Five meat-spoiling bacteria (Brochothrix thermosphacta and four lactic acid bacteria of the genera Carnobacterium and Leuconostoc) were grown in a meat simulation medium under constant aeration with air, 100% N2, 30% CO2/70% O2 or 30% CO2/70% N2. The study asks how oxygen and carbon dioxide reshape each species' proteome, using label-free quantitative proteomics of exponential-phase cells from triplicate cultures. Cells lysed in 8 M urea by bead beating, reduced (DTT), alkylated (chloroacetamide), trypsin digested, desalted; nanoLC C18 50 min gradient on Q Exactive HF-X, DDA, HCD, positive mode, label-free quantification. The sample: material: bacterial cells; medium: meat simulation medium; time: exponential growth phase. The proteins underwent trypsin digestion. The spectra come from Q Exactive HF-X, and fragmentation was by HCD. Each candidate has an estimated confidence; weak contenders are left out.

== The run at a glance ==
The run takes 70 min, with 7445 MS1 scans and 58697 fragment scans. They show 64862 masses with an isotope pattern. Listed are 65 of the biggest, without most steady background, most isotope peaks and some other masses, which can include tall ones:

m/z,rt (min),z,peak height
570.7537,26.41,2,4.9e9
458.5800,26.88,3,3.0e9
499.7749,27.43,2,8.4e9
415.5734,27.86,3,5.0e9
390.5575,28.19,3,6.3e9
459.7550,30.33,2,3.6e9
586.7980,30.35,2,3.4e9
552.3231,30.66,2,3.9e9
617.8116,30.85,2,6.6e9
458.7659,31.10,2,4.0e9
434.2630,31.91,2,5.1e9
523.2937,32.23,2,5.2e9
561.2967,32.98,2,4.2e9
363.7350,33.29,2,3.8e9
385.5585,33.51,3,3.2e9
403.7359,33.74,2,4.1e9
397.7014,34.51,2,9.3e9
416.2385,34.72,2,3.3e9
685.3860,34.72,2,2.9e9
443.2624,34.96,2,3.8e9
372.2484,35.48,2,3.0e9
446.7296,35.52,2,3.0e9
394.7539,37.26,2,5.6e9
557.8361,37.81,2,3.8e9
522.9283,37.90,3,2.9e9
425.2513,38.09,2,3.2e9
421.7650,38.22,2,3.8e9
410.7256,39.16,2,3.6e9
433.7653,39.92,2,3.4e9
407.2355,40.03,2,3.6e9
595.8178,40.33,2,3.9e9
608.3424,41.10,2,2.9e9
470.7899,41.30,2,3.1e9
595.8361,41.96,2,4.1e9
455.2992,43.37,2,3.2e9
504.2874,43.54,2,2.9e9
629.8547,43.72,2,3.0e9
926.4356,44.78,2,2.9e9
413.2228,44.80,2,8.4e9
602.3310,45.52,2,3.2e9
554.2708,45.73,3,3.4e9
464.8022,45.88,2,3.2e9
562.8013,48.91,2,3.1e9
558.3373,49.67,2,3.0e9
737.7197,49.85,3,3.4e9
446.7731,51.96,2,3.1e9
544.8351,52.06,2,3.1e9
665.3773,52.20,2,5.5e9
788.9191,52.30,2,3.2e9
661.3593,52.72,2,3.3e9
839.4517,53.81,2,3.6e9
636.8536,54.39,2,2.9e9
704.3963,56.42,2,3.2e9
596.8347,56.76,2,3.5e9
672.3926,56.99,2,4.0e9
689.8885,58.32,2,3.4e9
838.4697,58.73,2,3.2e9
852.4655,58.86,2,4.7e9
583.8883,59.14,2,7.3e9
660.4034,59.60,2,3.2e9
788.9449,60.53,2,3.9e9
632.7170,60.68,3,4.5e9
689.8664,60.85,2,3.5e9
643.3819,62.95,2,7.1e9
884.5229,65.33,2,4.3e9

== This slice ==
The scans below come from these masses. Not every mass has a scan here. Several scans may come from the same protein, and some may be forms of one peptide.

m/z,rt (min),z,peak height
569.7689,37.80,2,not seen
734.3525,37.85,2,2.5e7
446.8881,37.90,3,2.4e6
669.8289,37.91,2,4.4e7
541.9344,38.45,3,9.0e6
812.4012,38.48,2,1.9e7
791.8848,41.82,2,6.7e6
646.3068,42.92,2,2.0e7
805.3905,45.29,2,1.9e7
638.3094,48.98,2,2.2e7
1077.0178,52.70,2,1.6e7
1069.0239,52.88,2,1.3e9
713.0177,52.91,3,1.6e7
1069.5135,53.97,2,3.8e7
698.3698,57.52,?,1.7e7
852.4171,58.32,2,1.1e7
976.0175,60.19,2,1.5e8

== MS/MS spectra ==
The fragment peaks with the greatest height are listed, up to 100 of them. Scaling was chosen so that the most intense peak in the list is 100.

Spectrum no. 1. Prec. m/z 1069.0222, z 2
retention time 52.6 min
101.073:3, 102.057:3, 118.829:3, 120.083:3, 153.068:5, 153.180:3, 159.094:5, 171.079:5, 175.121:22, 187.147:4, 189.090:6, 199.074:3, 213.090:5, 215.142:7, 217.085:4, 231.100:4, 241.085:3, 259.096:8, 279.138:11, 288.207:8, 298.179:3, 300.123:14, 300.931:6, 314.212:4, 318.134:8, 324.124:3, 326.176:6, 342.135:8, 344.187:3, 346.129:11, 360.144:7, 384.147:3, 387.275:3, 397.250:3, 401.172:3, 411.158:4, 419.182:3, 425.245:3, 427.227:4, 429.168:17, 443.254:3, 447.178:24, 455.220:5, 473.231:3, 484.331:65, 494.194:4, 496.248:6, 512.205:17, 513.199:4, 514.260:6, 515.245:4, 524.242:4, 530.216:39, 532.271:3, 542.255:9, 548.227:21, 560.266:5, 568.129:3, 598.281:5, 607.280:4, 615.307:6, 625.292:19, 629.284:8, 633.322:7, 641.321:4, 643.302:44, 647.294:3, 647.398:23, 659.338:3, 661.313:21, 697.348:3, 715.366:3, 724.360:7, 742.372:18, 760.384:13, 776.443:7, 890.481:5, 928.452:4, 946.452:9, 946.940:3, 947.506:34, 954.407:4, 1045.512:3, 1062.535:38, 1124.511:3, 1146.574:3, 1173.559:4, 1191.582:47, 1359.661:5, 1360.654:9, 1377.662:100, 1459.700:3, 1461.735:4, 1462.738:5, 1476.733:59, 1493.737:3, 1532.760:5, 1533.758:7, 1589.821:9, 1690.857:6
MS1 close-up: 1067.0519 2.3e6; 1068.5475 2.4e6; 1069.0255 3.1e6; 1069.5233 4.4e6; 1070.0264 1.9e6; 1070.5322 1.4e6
Candidate: TSEETIVWEDGNEYPVIR (very high, 99%)
What each peak is: 175.12 y1; 288.21 y2; 387.28 y3; 484.33 y4; 647.40 y5; 776.44 y6; 890.48 y7; 947.51 y8; 1062.54 y9; 1191.58 y10; 1377.66 y11; 1476.73 y12; 1589.82 y13; 1690.86 y14; 189.09 b2; 318.13 b3; 447.18 b4; 548.23 b5; 661.31 b6; 760.38 b7; 1045.51 y9-NH3; 1173.56 y10-H2O; 1359.66 y11-H2O; 1459.70 y12-NH3; 171.08 b2-H2O; 300.12 b3-H2O; 429.17 b4-H2O; 530.22 b5-H2O; 643.30 b6-H2O; 742.37 b7-H2O; 928.45 b8-H2O; 419.18 a4; 633.32 a6; 187.15 internal TI-CO; 199.07 internal SE-H2O; 213.09 internal ET-H2O; 215.14 internal TI; 217.09 internal SE; 231.10 internal ET; 241.09 internal EE-H2O; 259.10 internal EE; 314.21 internal TIV; 326.18 internal ETI-H2O; 342.14 internal EET-H2O; 344.19 internal ETI; 346.13 internal SEE; 360.14 internal EET; 443.25 internal ETIV; 473.23 internal EETI; 102.06 imm(E); 159.09 imm(W)

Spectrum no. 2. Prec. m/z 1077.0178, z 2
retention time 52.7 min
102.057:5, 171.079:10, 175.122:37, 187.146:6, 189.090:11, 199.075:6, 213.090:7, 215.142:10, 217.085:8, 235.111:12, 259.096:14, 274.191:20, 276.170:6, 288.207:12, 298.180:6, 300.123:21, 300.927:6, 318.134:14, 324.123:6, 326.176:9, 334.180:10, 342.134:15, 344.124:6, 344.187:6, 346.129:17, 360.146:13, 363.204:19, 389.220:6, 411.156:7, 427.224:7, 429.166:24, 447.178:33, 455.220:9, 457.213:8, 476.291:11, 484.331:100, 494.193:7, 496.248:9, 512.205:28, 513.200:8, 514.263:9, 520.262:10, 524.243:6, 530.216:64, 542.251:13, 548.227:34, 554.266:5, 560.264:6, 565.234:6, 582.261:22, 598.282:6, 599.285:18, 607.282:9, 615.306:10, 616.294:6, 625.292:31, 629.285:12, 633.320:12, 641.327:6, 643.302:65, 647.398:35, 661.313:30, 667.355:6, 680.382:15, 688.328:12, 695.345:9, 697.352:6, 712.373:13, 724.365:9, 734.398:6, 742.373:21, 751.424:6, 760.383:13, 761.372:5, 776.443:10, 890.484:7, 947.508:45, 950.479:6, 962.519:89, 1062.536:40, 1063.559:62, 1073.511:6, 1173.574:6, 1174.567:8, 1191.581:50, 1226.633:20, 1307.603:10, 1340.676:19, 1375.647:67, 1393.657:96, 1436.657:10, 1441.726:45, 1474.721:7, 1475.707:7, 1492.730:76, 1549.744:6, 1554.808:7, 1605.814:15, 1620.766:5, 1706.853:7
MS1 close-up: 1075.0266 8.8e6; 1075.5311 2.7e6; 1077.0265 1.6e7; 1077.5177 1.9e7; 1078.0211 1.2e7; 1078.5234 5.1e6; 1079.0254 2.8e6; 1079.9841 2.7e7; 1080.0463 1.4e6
Compared with scan 1, this peptide measures about 15.99 Da heavier. Recurring here: that scan's y2, y4, y5, y6, y7, y8, y9 and y10. Shifted by that mass: scan 1's y11 to 1393.66, y12 to 1492.73, y13 to 1605.81, y14 to 1706.85.
Candidate: TSEETIVW[Oxidation]EDGNEYPVIR (high, 90%)
What each peak is: 175.12 y1; 288.21 y2; 484.33 y4; 647.40 y5; 776.44 y6; 890.48 y7; 947.51 y8; 1062.54 y9; 1191.58 y10; 1393.66 y11; 1492.73 y12; 1605.81 y13; 1706.85 y14; 189.09 b2; 318.13 b3; 447.18 b4; 548.23 b5; 661.31 b6; 760.38 b7; 1173.57 y10-H2O; 1375.65 y11-H2O; 688.33 y11-H2O++; 1474.72 y12-H2O; 1475.71 y12-NH3; 171.08 b2-H2O; 300.12 b3-H2O; 429.17 b4-H2O; 530.22 b5-H2O; 643.30 b6-H2O; 742.37 b7-H2O; 633.32 a6; 187.15 internal TI-CO; 199.08 internal SE-H2O; 215.14 internal TI; 217.09 internal SE; 259.10 internal EE; 326.18 internal ETI-H2O; 342.13 internal EET-H2O; 344.19 internal ETI; 346.13 internal SEE; 360.15 internal EET; 102.06 imm(E)

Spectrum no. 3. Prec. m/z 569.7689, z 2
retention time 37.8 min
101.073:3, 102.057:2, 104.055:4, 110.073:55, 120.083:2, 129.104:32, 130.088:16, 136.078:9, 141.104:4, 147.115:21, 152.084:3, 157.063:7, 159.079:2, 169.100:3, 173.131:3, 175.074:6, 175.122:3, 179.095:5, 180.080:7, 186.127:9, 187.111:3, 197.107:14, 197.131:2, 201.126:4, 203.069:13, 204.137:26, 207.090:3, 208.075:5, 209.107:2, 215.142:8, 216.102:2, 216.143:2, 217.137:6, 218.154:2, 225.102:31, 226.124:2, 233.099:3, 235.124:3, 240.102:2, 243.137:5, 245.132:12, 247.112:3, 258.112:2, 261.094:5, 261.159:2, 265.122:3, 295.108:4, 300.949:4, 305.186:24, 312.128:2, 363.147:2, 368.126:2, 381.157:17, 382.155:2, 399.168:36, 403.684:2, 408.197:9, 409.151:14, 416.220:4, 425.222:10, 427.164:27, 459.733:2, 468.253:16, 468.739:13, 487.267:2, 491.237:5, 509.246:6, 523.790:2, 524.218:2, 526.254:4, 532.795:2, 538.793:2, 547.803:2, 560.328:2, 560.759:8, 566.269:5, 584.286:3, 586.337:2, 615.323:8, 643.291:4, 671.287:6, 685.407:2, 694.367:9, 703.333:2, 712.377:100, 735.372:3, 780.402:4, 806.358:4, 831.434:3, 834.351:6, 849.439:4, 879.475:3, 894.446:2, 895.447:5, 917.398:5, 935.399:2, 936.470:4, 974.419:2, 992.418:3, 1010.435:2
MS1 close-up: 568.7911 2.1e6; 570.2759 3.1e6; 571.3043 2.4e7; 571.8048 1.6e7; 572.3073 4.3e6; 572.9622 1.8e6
Candidate: SDSHPFYTGK (very high, 99%)
What each peak is: 147.12 y1; 204.14 y2; 305.19 y3; 468.25 y4; 615.32 y5; 712.38 y6; 849.44 y7; 425.22 y7++; 936.47 y8; 468.74 y8++; 526.25 y9++; 203.07 b2; 427.16 b4; 524.22 b5; 671.29 b6; 834.35 b7; 935.40 b8; 992.42 b9; 129.10 y1-H2O; 130.09 y1-NH3; 186.13 y2-H2O; 187.11 y2-NH3; 694.37 y6-H2O; 831.43 y7-H2O; 416.22 y7-H2O++; 459.73 y8-H2O++; 409.15 b4-H2O; 917.40 b8-H2O; 974.42 b9-H2O; 175.07 a2; 399.17 a4; 643.29 a6; 806.36 a7; 159.08 internal TG; 197.11 internal SH-CO; 207.09 internal SH-H2O; 217.14 internal PF-CO; 225.10 internal SH; 235.12 internal HP; 245.13 internal PF; 247.11 internal YT-H2O; 265.12 internal YT; 408.20 internal PFY; 509.25 internal PFYT; 566.27 internal PFYTG; 110.07 imm(H); 120.08 imm(F); 136.08 imm(Y)

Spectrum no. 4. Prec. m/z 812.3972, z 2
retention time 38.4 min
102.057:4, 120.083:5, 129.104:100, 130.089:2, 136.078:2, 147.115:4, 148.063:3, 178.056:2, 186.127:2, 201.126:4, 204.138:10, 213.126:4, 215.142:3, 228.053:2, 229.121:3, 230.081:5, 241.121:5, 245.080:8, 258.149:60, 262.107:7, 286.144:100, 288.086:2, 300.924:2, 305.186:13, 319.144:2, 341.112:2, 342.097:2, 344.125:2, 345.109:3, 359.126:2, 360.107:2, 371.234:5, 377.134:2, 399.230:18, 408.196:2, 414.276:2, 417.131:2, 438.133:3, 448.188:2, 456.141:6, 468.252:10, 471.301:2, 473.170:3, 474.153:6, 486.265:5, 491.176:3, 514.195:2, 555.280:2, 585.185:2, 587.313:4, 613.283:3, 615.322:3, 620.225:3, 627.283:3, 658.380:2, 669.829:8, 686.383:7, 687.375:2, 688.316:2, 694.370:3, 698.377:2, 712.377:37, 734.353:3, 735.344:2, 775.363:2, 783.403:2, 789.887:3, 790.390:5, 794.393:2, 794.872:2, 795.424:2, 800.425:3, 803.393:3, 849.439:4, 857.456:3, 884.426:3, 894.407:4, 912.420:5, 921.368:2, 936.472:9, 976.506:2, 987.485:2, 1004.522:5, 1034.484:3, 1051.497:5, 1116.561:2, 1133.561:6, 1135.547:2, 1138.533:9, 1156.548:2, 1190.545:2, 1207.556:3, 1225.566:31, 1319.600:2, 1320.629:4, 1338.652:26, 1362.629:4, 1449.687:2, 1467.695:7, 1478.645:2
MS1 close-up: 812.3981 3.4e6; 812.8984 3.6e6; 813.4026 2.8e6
Compared with scan 3, this peptide measures about 485.26 Da heavier. Recurring here: that scan's y1, y2, y3, y4, y5, y6, y7 and y8. Shifted by that mass: scan 3's b4 to 912.42 (b8 here), b6 to 1156.55 (b10 here), b7 to 1319.60 (b11 here).
Candidate: [Carbamidomethyl]-VEISSDSHPFYTGK (high, 85%)
What each peak is: 147.12 y1; 204.14 y2; 305.19 y3; 468.25 y4; 615.32 y5; 712.38 y6; 849.44 y7; 936.47 y8; 1051.50 y9; 1138.53 y10; 1225.57 y11; 613.28 y11++; 1338.65 y12; 669.83 y12++; 1467.70 y13; 734.35 y13++; 286.14 b2; 399.23 b3; 486.27 b4; 775.36 b7; 912.42 b8; 1156.55 b10; 1319.60 b11; 130.09 y1-NH3; 186.13 y2-H2O; 694.37 y6-H2O; 1207.56 y11-H2O; 1449.69 y13-H2O; 894.41 b8-H2O; 129.10 a1; 258.15 a2; 371.23 a3; 884.43 a8; 803.39 precursor-H2O++; 201.13 internal IS; 377.13 internal SSDS; 408.20 internal PFY; 102.06 imm(E); 120.08 imm(F); 136.08 imm(Y)

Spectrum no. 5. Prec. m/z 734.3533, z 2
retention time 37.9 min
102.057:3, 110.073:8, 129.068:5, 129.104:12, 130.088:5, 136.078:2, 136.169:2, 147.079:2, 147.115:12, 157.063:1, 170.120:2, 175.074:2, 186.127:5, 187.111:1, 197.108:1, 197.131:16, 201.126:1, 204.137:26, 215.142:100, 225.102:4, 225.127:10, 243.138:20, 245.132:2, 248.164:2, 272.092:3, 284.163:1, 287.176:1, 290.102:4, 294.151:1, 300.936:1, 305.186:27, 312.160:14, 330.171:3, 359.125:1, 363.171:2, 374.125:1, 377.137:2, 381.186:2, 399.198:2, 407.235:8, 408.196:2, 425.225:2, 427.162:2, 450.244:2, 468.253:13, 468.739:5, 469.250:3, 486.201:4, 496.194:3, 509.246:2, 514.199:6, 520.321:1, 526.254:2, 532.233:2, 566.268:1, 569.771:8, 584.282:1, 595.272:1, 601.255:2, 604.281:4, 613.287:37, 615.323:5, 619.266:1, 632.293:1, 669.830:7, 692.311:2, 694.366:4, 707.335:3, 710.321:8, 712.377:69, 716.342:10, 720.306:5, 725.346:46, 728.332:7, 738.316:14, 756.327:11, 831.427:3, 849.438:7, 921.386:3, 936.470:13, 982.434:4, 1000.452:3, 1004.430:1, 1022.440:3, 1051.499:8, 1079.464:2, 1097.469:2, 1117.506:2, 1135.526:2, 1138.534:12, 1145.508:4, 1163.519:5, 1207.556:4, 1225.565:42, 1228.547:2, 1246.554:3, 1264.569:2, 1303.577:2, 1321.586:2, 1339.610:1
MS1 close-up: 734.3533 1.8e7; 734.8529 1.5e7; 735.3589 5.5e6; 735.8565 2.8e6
Compared with scan 4, the neutral mass is about 156.09 Da lighter. The peaks in common include scan 4's y6, y7, y8, y9, y10, y11, y11++ and y12++. Shifted by that mass: that scan's b3 to 243.14 (b2 here), b4 to 330.17 (b3 here), b7 to 619.27 (b6 here), b8 to 756.33 (b7 here), b10 to 1000.45 (b9 here).
Candidate: EISSDSHPFYTGK (very high, 99%)
What each peak is: 147.12 y1; 204.14 y2; 305.19 y3; 468.25 y4; 615.32 y5; 712.38 y6; 849.44 y7; 425.23 y7++; 936.47 y8; 468.74 y8++; 1051.50 y9; 526.25 y9++; 1138.53 y10; 569.77 y10++; 1225.57 y11; 613.29 y11++; 669.83 y12++; 243.14 b2; 330.17 b3; 532.23 b5; 619.27 b6; 756.33 b7; 1000.45 b9; 1163.52 b10; 1264.57 b11; 1321.59 b12; 129.10 y1-H2O; 130.09 y1-NH3; 186.13 y2-H2O; 187.11 y2-NH3; 287.18 y3-H2O; 450.24 y4-H2O; 694.37 y6-H2O; 831.43 y7-H2O; 1207.56 y11-H2O; 604.28 y11-H2O++; 225.13 b2-H2O; 312.16 b3-H2O; 399.20 b4-H2O; 601.26 b6-H2O; 738.32 b7-H2O; 982.43 b9-H2O; 1145.51 b10-H2O; 1246.55 b11-H2O; 1303.58 b12-H2O; 102.06 a1; 215.14 a2; 728.33 a7; 1135.53 a10; 725.35 precursor-H2O++; 147.08 internal SS-CO; 157.06 internal SS-H2O; 175.07 internal SS; 197.11 internal SH-CO; 201.13 internal IS; 225.10 internal SH; 245.13 internal PF; 272.09 internal SSD-H2O; 290.10 internal SSD; 377.14 internal SSDS; 408.20 internal PFY; 427.16 internal SDSH; 509.25 internal PFYT; 566.27 internal PFYTG; 110.07 imm(H); 136.08 imm(Y)

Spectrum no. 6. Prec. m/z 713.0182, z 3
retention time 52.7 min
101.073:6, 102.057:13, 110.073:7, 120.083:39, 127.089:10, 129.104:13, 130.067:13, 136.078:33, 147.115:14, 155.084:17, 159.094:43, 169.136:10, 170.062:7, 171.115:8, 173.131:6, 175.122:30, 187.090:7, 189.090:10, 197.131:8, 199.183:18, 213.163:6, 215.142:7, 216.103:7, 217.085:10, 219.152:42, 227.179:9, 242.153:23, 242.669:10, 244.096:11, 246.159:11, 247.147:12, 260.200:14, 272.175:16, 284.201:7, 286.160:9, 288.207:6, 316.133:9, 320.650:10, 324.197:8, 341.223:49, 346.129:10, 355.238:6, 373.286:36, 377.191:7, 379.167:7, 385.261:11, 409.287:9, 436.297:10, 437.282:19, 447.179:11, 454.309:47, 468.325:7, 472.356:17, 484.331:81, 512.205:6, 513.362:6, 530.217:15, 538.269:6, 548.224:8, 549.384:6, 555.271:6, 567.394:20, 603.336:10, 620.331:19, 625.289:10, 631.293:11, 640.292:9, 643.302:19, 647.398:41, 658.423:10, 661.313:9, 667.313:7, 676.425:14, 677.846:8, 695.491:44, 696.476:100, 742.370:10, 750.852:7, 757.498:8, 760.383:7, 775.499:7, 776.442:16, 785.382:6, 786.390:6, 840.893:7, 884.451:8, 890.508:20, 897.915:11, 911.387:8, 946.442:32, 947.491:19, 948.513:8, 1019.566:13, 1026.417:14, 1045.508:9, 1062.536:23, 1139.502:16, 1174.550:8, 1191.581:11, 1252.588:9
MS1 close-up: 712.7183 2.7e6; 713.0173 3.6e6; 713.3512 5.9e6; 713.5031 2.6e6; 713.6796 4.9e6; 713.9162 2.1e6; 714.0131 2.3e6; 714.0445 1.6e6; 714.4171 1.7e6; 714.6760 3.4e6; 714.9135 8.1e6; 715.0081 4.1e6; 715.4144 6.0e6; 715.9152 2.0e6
Same neutral mass as scan 1, at another charge and at about the same time. Shared peaks include scan 1's b7, y1, y2, y4, y5, y6, y9 and y10.
Candidate: TSEETIVWEDGNEYPVIR (very high, 99%)
What each peak is: 175.12 y1; 288.21 y2; 484.33 y4; 242.67 y4++; 647.40 y5; 776.44 y6; 1062.54 y9; 1191.58 y10; 189.09 b2; 447.18 b4; 548.22 b5; 661.31 b6; 760.38 b7; 1045.51 y9-NH3; 1174.55 y10-NH3; 530.22 b5-H2O; 643.30 b6-H2O; 742.37 b7-H2O; 346.13 internal SEE; 102.06 imm(E); 136.08 imm(Y); 159.09 imm(W)
Probably mixed in: VFPNGSFHLLDEDEYEAR, 3+, precursor 713.34. Ions: 246.16 y2; 247.15 b2; 538.27 y4; 667.31 y5; 911.39 y7; 1026.42 y8; 1139.50 y9; 1252.59 y10

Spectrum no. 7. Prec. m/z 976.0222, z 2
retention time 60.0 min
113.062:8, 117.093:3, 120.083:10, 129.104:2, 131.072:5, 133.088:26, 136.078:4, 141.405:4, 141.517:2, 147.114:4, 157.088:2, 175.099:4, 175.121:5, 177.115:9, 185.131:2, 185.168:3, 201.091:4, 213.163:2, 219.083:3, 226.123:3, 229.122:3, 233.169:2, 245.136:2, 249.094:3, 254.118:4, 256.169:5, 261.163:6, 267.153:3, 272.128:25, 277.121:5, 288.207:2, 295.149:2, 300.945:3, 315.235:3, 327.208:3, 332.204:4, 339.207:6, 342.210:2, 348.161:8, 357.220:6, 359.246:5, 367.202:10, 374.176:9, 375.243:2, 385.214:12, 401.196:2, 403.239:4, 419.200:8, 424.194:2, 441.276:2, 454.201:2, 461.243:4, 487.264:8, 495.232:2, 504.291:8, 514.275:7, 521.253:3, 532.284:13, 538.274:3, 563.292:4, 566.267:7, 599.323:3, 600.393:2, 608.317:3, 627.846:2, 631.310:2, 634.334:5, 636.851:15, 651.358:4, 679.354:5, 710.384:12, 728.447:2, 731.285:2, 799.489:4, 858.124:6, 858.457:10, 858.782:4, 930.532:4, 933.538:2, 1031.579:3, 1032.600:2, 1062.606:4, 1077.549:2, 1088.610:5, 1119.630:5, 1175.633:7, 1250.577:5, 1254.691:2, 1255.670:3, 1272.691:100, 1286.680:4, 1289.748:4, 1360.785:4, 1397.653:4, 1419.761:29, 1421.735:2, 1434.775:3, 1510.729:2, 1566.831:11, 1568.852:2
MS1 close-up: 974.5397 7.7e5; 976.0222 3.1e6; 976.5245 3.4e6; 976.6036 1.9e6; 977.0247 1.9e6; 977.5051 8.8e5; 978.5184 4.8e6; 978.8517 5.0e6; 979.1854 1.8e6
Candidate: EAALFFPSGTMAQQIALR (very high, 99%)
What each peak is: 175.12 y1; 288.21 y2; 359.25 y3; 600.39 y5; 728.45 y6; 799.49 y7; 930.53 y8; 1031.58 y9; 1088.61 y10; 1175.63 y11; 1272.69 y12; 636.85 y12++; 1419.76 y13; 710.38 y13++; 1566.83 y14; 201.09 b2; 272.13 b3; 385.21 b4; 532.28 b5; 679.35 b6; 1254.69 y12-H2O; 1255.67 y12-NH3; 627.85 y12-H2O++; 254.12 b3-H2O; 367.20 b4-H2O; 514.28 b5-H2O; 357.22 a4; 504.29 a5; 651.36 a6; 185.13 internal AL; 233.17 internal LF-CO; 256.17 internal AAL; 261.16 internal LF; 267.15 internal FF-CO; 295.15 internal FF; 332.20 internal ALF; 403.24 internal AALF; 120.08 imm(F)
Probably mixed in: IVNLLFSSQDEWGNLSK, 2+, precursor 975.52. Ions: 147.11 y1; 213.16 b2; 327.21 b3; 1250.58 y11; 1397.65 y12; 1510.73 y13

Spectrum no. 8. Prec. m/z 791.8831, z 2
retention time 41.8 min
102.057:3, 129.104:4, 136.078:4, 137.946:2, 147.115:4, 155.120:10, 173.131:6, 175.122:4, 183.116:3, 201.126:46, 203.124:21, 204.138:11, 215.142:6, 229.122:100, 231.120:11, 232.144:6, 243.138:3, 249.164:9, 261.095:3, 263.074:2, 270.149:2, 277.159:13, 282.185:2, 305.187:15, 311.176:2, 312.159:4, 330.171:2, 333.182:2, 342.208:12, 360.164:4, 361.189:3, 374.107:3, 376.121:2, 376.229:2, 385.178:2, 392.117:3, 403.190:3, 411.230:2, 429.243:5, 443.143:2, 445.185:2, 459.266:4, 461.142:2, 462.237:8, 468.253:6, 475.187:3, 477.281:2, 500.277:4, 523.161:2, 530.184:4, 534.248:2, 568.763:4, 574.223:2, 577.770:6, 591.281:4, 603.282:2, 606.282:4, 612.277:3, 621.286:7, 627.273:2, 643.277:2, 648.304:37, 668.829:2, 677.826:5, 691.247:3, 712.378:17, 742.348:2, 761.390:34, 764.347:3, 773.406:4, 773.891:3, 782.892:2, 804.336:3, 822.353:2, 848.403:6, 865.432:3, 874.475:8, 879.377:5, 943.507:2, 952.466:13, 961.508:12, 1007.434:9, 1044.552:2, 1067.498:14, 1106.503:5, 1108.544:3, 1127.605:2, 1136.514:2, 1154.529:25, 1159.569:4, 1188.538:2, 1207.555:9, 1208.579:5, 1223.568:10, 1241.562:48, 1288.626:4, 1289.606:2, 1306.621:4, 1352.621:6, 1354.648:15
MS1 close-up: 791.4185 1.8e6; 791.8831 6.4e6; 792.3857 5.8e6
Relative to scan 4, this peptide measures about 41.03 Da lighter. Shared peaks include scan 4's y1, y2, y3, y4 and y6.
Candidate: VEISSDSH[Oxidation]PFYTGK (high, 90%)
What each peak is: 147.12 y1; 204.14 y2; 305.19 y3; 468.25 y4; 712.38 y6; 865.43 y7; 952.47 y8; 1067.50 y9; 534.25 y9++; 1154.53 y10; 577.77 y10++; 1241.56 y11; 621.29 y11++; 1354.65 y12; 677.83 y12++; 742.35 y13++; 229.12 b2; 342.21 b3; 429.24 b4; 129.10 y1-H2O; 848.40 y7-NH3; 1136.51 y10-H2O; 568.76 y10-H2O++; 612.28 y11-H2O++; 668.83 y12-H2O++; 411.23 b4-H2O; 201.13 a2; 215.14 internal EI-CO; 243.14 internal EI; 312.16 internal EIS-H2O; 330.17 internal EIS; 403.19 internal ISSD; 102.06 imm(E); 136.08 imm(Y)

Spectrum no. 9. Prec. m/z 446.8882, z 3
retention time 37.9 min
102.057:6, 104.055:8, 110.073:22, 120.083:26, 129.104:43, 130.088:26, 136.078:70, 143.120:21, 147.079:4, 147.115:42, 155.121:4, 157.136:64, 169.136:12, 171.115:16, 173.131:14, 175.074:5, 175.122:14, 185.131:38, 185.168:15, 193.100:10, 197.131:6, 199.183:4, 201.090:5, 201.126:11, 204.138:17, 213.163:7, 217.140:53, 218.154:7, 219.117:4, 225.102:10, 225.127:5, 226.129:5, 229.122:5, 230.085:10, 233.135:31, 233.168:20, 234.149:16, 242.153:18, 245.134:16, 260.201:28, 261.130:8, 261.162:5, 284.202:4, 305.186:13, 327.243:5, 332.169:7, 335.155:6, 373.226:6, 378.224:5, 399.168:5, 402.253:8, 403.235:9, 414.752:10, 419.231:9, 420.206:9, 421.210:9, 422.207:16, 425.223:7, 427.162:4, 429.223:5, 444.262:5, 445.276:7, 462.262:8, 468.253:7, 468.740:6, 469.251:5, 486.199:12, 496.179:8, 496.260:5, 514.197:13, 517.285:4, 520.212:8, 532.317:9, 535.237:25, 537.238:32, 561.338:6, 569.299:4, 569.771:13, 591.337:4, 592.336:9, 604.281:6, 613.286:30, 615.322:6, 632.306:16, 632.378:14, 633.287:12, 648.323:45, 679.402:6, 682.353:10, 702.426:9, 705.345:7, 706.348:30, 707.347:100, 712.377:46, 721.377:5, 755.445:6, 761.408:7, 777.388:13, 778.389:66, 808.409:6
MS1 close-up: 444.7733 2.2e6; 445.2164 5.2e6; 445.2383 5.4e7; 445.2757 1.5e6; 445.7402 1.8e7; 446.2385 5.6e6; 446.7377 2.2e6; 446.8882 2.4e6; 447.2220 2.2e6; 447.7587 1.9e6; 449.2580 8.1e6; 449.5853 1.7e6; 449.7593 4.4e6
Against scan 5, this peptide measures about 129.05 Da lighter. Recurring here: scan 5's y3, y4, y5, y6, y7++, y8++, y10++ and y11++. Shifted by that mass: that scan's b3 to 201.13 (b2 here).
Candidate: ISSDSHPFYTGK (very high, 99%)
What each peak is: 147.12 y1; 204.14 y2; 305.19 y3; 468.25 y4; 615.32 y5; 712.38 y6; 425.22 y7++; 468.74 y8++; 569.77 y10++; 613.29 y11++; 201.13 b2; 129.10 y1-H2O; 130.09 y1-NH3; 604.28 y11-H2O++; 173.13 a2; 427.16 internal SDSH; 110.07 imm(H); 120.08 imm(F); 136.08 imm(Y)

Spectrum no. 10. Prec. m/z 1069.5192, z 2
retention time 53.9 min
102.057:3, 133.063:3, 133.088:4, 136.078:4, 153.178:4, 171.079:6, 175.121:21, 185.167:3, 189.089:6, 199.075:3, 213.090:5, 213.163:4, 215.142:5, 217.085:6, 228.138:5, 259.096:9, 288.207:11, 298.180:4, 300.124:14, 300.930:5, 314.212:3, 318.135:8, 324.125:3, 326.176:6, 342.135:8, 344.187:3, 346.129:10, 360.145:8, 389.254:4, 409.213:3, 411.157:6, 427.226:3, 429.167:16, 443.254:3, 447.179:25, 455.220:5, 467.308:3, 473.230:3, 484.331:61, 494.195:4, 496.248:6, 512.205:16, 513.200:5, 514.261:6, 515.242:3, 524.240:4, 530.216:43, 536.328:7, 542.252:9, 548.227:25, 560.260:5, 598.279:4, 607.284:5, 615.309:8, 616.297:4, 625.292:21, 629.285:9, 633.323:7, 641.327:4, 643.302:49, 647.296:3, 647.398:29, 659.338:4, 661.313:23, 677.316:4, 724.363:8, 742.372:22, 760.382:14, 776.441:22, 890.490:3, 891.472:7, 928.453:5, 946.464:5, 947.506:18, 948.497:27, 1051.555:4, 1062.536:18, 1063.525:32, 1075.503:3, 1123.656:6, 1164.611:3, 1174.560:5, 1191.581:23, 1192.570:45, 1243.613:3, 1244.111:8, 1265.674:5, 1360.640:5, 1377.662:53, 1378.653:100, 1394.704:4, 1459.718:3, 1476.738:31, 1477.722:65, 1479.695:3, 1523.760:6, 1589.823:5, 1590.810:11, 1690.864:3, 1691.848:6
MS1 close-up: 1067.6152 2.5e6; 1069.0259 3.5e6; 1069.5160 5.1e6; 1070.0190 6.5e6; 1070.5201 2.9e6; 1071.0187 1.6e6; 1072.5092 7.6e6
Compared with scan 6, this peptide measures about 0.99 Da heavier. Shared peaks include scan 6's b5, b6, b7, y1, y2, y4, y5 and y6. Moved by the same mass: that scan's y9 to 1063.53, y10 to 1192.57.
Candidate: TSEETIVWEDGN[Deamidated]EYPVIR (high, 90%); else TSEETIVWEDGNEYPVIR isolated at M+1 (very low, 5%)
A deamidated peptide is hard to tell from a heavier isotope of the unmodified one.
What each peak is, taking the likeliest candidate: 175.12 y1; 288.21 y2; 484.33 y4; 647.40 y5; 776.44 y6; 891.47 y7; 948.50 y8; 1063.53 y9; 1192.57 y10; 1378.65 y11; 1477.72 y12; 1590.81 y13; 1691.85 y14; 189.09 b2; 318.14 b3; 447.18 b4; 548.23 b5; 661.31 b6; 760.38 b7; 946.46 b8; 1075.50 b9; 467.31 y4-NH3; 1174.56 y10-H2O; 1360.64 y11-H2O; 1459.72 y12-H2O; 171.08 b2-H2O; 300.12 b3-H2O; 429.17 b4-H2O; 530.22 b5-H2O; 643.30 b6-H2O; 742.37 b7-H2O; 928.45 b8-H2O; 633.32 a6; 185.17 internal IV-CO; 199.08 internal SE-H2O; 213.16 internal IV; 215.14 internal TI; 217.09 internal SE; 259.10 internal EE; 314.21 internal TIV; 326.18 internal ETI-H2O; 342.14 internal EET-H2O; 344.19 internal ETI; 346.13 internal SEE; 360.15 internal EET; 443.25 internal ETIV; 473.23 internal EETI; 102.06 imm(E); 136.08 imm(Y)

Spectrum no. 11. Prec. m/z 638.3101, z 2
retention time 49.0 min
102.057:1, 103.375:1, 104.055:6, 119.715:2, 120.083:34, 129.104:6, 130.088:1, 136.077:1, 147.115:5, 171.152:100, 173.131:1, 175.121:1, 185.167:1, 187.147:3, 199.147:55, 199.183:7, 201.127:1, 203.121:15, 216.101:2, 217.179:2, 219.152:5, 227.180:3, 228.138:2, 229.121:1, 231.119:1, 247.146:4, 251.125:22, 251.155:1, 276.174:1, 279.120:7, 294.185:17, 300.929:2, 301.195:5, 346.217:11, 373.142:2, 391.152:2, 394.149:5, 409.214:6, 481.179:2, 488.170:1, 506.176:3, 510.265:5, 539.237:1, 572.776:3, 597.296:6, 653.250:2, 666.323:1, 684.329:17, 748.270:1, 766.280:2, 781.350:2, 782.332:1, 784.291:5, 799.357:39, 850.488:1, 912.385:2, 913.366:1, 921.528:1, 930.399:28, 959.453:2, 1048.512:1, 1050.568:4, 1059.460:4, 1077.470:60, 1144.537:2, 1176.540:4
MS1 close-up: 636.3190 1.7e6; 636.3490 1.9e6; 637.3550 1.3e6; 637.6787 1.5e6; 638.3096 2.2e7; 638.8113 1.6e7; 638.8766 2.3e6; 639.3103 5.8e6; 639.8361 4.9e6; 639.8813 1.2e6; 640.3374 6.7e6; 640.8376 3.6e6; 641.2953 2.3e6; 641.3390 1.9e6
Candidate: VVFMDSSTDFK (very high, 99%)
What each peak is: 147.12 y1; 294.19 y2; 409.21 y3; 510.27 y4; 597.30 y5; 684.33 y6; 799.36 y7; 930.40 y8; 1077.47 y9; 539.24 y9++; 1176.54 y10; 199.15 b2; 346.22 b3; 129.10 y1-H2O; 130.09 y1-NH3; 276.17 y2-H2O; 666.32 y6-H2O; 781.35 y7-H2O; 782.33 y7-NH3; 912.39 y8-H2O; 913.37 y8-NH3; 1059.46 y9-H2O; 171.15 a2; 219.15 internal VF-CO; 247.15 internal VF; 251.13 internal FM-CO; 279.12 internal FM; 391.15 internal DSST; 394.15 internal FMD; 481.18 internal FMDS; 104.06 imm(M); 120.08 imm(F)

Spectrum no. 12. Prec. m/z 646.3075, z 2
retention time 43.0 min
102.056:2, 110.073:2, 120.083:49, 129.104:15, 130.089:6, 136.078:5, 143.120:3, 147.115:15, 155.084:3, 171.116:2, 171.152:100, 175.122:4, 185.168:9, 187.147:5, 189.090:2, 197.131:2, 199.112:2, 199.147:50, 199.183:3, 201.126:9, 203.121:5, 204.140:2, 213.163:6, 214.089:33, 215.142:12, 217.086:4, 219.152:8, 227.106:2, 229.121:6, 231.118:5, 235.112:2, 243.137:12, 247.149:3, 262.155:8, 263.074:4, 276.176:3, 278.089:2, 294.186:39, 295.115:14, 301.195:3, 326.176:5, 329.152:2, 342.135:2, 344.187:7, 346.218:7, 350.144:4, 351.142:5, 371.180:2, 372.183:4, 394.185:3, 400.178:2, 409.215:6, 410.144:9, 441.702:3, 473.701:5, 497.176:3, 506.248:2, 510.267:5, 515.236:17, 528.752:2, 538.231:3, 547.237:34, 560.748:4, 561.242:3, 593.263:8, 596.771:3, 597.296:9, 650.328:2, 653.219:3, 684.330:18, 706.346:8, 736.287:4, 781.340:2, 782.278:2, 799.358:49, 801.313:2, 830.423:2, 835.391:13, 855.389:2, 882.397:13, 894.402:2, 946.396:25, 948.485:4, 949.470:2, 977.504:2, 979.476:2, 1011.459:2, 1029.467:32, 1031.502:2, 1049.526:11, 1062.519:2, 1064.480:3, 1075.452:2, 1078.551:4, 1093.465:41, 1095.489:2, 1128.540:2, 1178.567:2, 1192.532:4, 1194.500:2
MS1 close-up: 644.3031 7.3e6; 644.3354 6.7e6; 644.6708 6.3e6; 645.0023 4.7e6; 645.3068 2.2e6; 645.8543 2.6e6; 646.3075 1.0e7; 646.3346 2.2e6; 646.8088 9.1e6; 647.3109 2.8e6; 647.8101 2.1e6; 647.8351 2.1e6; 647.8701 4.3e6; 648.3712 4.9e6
Against scan 11, the neutral mass is about 15.99 Da heavier. The peaks in common include that scan's b3, y1, y2, y3, y4, y5, y6 and y7. Shifted by that mass, divided by the ion's charge: scan 11's y8 to 946.40, y9 to 1093.47, y9++ to 547.24, y10 to 1192.53.
Candidate: VVFM[Oxidation]DSSTDFK (very high, 99%)
What each peak is: 147.12 y1; 294.19 y2; 409.22 y3; 510.27 y4; 597.30 y5; 684.33 y6; 799.36 y7; 400.18 y7++; 946.40 y8; 473.70 y8++; 1093.47 y9; 547.24 y9++; 1192.53 y10; 596.77 y10++; 199.15 b2; 346.22 b3; 129.10 y1-H2O; 130.09 y1-NH3; 276.18 y2-H2O; 781.34 y7-H2O; 882.40 y8-CH4SO; 441.70 y8-CH4SO++; 1029.47 y9-CH4SO; 1075.45 y9-H2O; 515.24 y9-CH4SO++; 538.23 y9-H2O++; 1128.54 y10-CH4SO; 171.15 a2; 189.09 internal ST; 217.09 internal TD; 219.15 internal VF-CO; 247.15 internal VF; 263.07 internal M[Oxidation]D; 295.12 internal FM[Oxidation]; 394.19 internal VFM[Oxidation]; 410.14 internal FM[Oxidation]D; 497.18 internal FM[Oxidation]DS; 120.08 imm(F)

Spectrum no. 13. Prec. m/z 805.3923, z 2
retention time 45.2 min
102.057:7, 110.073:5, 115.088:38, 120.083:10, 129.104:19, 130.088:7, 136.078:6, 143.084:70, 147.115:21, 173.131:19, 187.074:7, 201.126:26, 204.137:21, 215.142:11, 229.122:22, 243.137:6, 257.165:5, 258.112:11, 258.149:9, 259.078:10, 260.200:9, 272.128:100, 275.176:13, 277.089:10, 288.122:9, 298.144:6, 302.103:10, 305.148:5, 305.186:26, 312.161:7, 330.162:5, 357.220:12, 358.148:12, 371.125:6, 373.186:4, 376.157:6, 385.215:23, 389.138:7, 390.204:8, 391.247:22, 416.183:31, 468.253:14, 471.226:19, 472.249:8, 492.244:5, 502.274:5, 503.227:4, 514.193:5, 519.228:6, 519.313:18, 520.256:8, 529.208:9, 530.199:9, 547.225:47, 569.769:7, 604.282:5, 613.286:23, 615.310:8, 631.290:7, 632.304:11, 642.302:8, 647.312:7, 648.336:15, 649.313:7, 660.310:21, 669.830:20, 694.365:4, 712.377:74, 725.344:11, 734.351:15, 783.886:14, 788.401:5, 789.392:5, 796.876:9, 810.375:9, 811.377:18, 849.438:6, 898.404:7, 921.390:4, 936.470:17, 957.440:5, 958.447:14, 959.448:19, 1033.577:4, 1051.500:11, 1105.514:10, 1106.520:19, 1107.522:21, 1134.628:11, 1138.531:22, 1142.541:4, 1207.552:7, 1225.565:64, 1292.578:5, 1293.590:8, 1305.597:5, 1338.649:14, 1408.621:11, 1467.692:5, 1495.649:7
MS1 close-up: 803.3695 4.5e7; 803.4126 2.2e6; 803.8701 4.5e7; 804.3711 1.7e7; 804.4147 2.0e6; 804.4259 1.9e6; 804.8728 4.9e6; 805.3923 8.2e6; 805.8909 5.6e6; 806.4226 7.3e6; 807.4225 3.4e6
Compared with scan 4, the neutral mass is about 14.01 Da lighter. Recurring here: that scan's y9, y10, y11, y11++, y12, y12++, y13 and y13++. Shifted by that mass: scan 4's b2 to 272.13, b3 to 385.22, b4 to 472.25, b8 to 898.40, b11 to 1305.60.
Candidate: [Carbamyl]-VEISSDSHPFYTGK (high, 85%)
What each peak is: 147.12 y1; 204.14 y2; 305.19 y3; 468.25 y4; 712.38 y6; 849.44 y7; 936.47 y8; 1051.50 y9; 1138.53 y10; 569.77 y10++; 1225.57 y11; 613.29 y11++; 1338.65 y12; 669.83 y12++; 1467.69 y13; 734.35 y13++; 143.08 b1; 272.13 b2; 385.22 b3; 472.25 b4; 898.40 b8; 1305.60 b11; 129.10 y1-H2O; 130.09 y1-NH3; 694.37 y6-H2O; 1207.55 y11-H2O; 604.28 y11-H2O++; 725.34 y13-H2O++; 115.09 a1; 357.22 a3; 796.88 precursor-NH3++; 173.13 internal IS-CO; 201.13 internal IS; 215.14 internal EI-CO; 243.14 internal EI; 102.06 imm(E); 110.07 imm(H); 120.08 imm(F); 136.08 imm(Y)

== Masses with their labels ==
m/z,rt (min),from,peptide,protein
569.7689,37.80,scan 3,SDSHPFYTGK,rpmE2
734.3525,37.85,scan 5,EISSDSHPFYTGK,rpmE2
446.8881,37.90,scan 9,ISSDSHPFYTGK,rpmE2
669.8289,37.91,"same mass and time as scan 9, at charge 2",ISSDSHPFYTGK,rpmE2
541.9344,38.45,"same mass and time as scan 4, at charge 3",[Carbamidomethyl]-VEISSDSHPFYTGK,rpmE2
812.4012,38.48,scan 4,[Carbamidomethyl]-VEISSDSHPFYTGK,rpmE2
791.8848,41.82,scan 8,VEISSDSH[Oxidation]PFYTGK,rpmE2
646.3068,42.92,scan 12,VVFM[Oxidation]DSSTDFK,rpmE2
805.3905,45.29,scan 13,[Carbamyl]-VEISSDSHPFYTGK,rpmE2
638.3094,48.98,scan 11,VVFMDSSTDFK,rpmE2
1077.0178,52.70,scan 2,TSEETIVW[Oxidation]EDGNEYPVIR,rpmE2
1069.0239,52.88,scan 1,TSEETIVWEDGNEYPVIR,rpmE2
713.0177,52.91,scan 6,TSEETIVWEDGNEYPVIR,rpmE2
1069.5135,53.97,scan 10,TSEETIVWEDGN[Deamidated]EYPVIR,rpmE2
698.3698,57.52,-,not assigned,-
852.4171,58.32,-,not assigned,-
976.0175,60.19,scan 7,EAALFFPSGTMAQQIALR,Low specificity L-threonine aldolase (A0A1D2LWJ5)

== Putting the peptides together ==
- Scans 1, 2, 3, 4, 5, 6, 8, 9, 10, 11, 12 and 13: 6 peptides of Large ribosomal subunit protein bL31B (rpmE2, A0A1D2LJ72). These scans cover residues 12-22 and 30-61 of its 81 residues.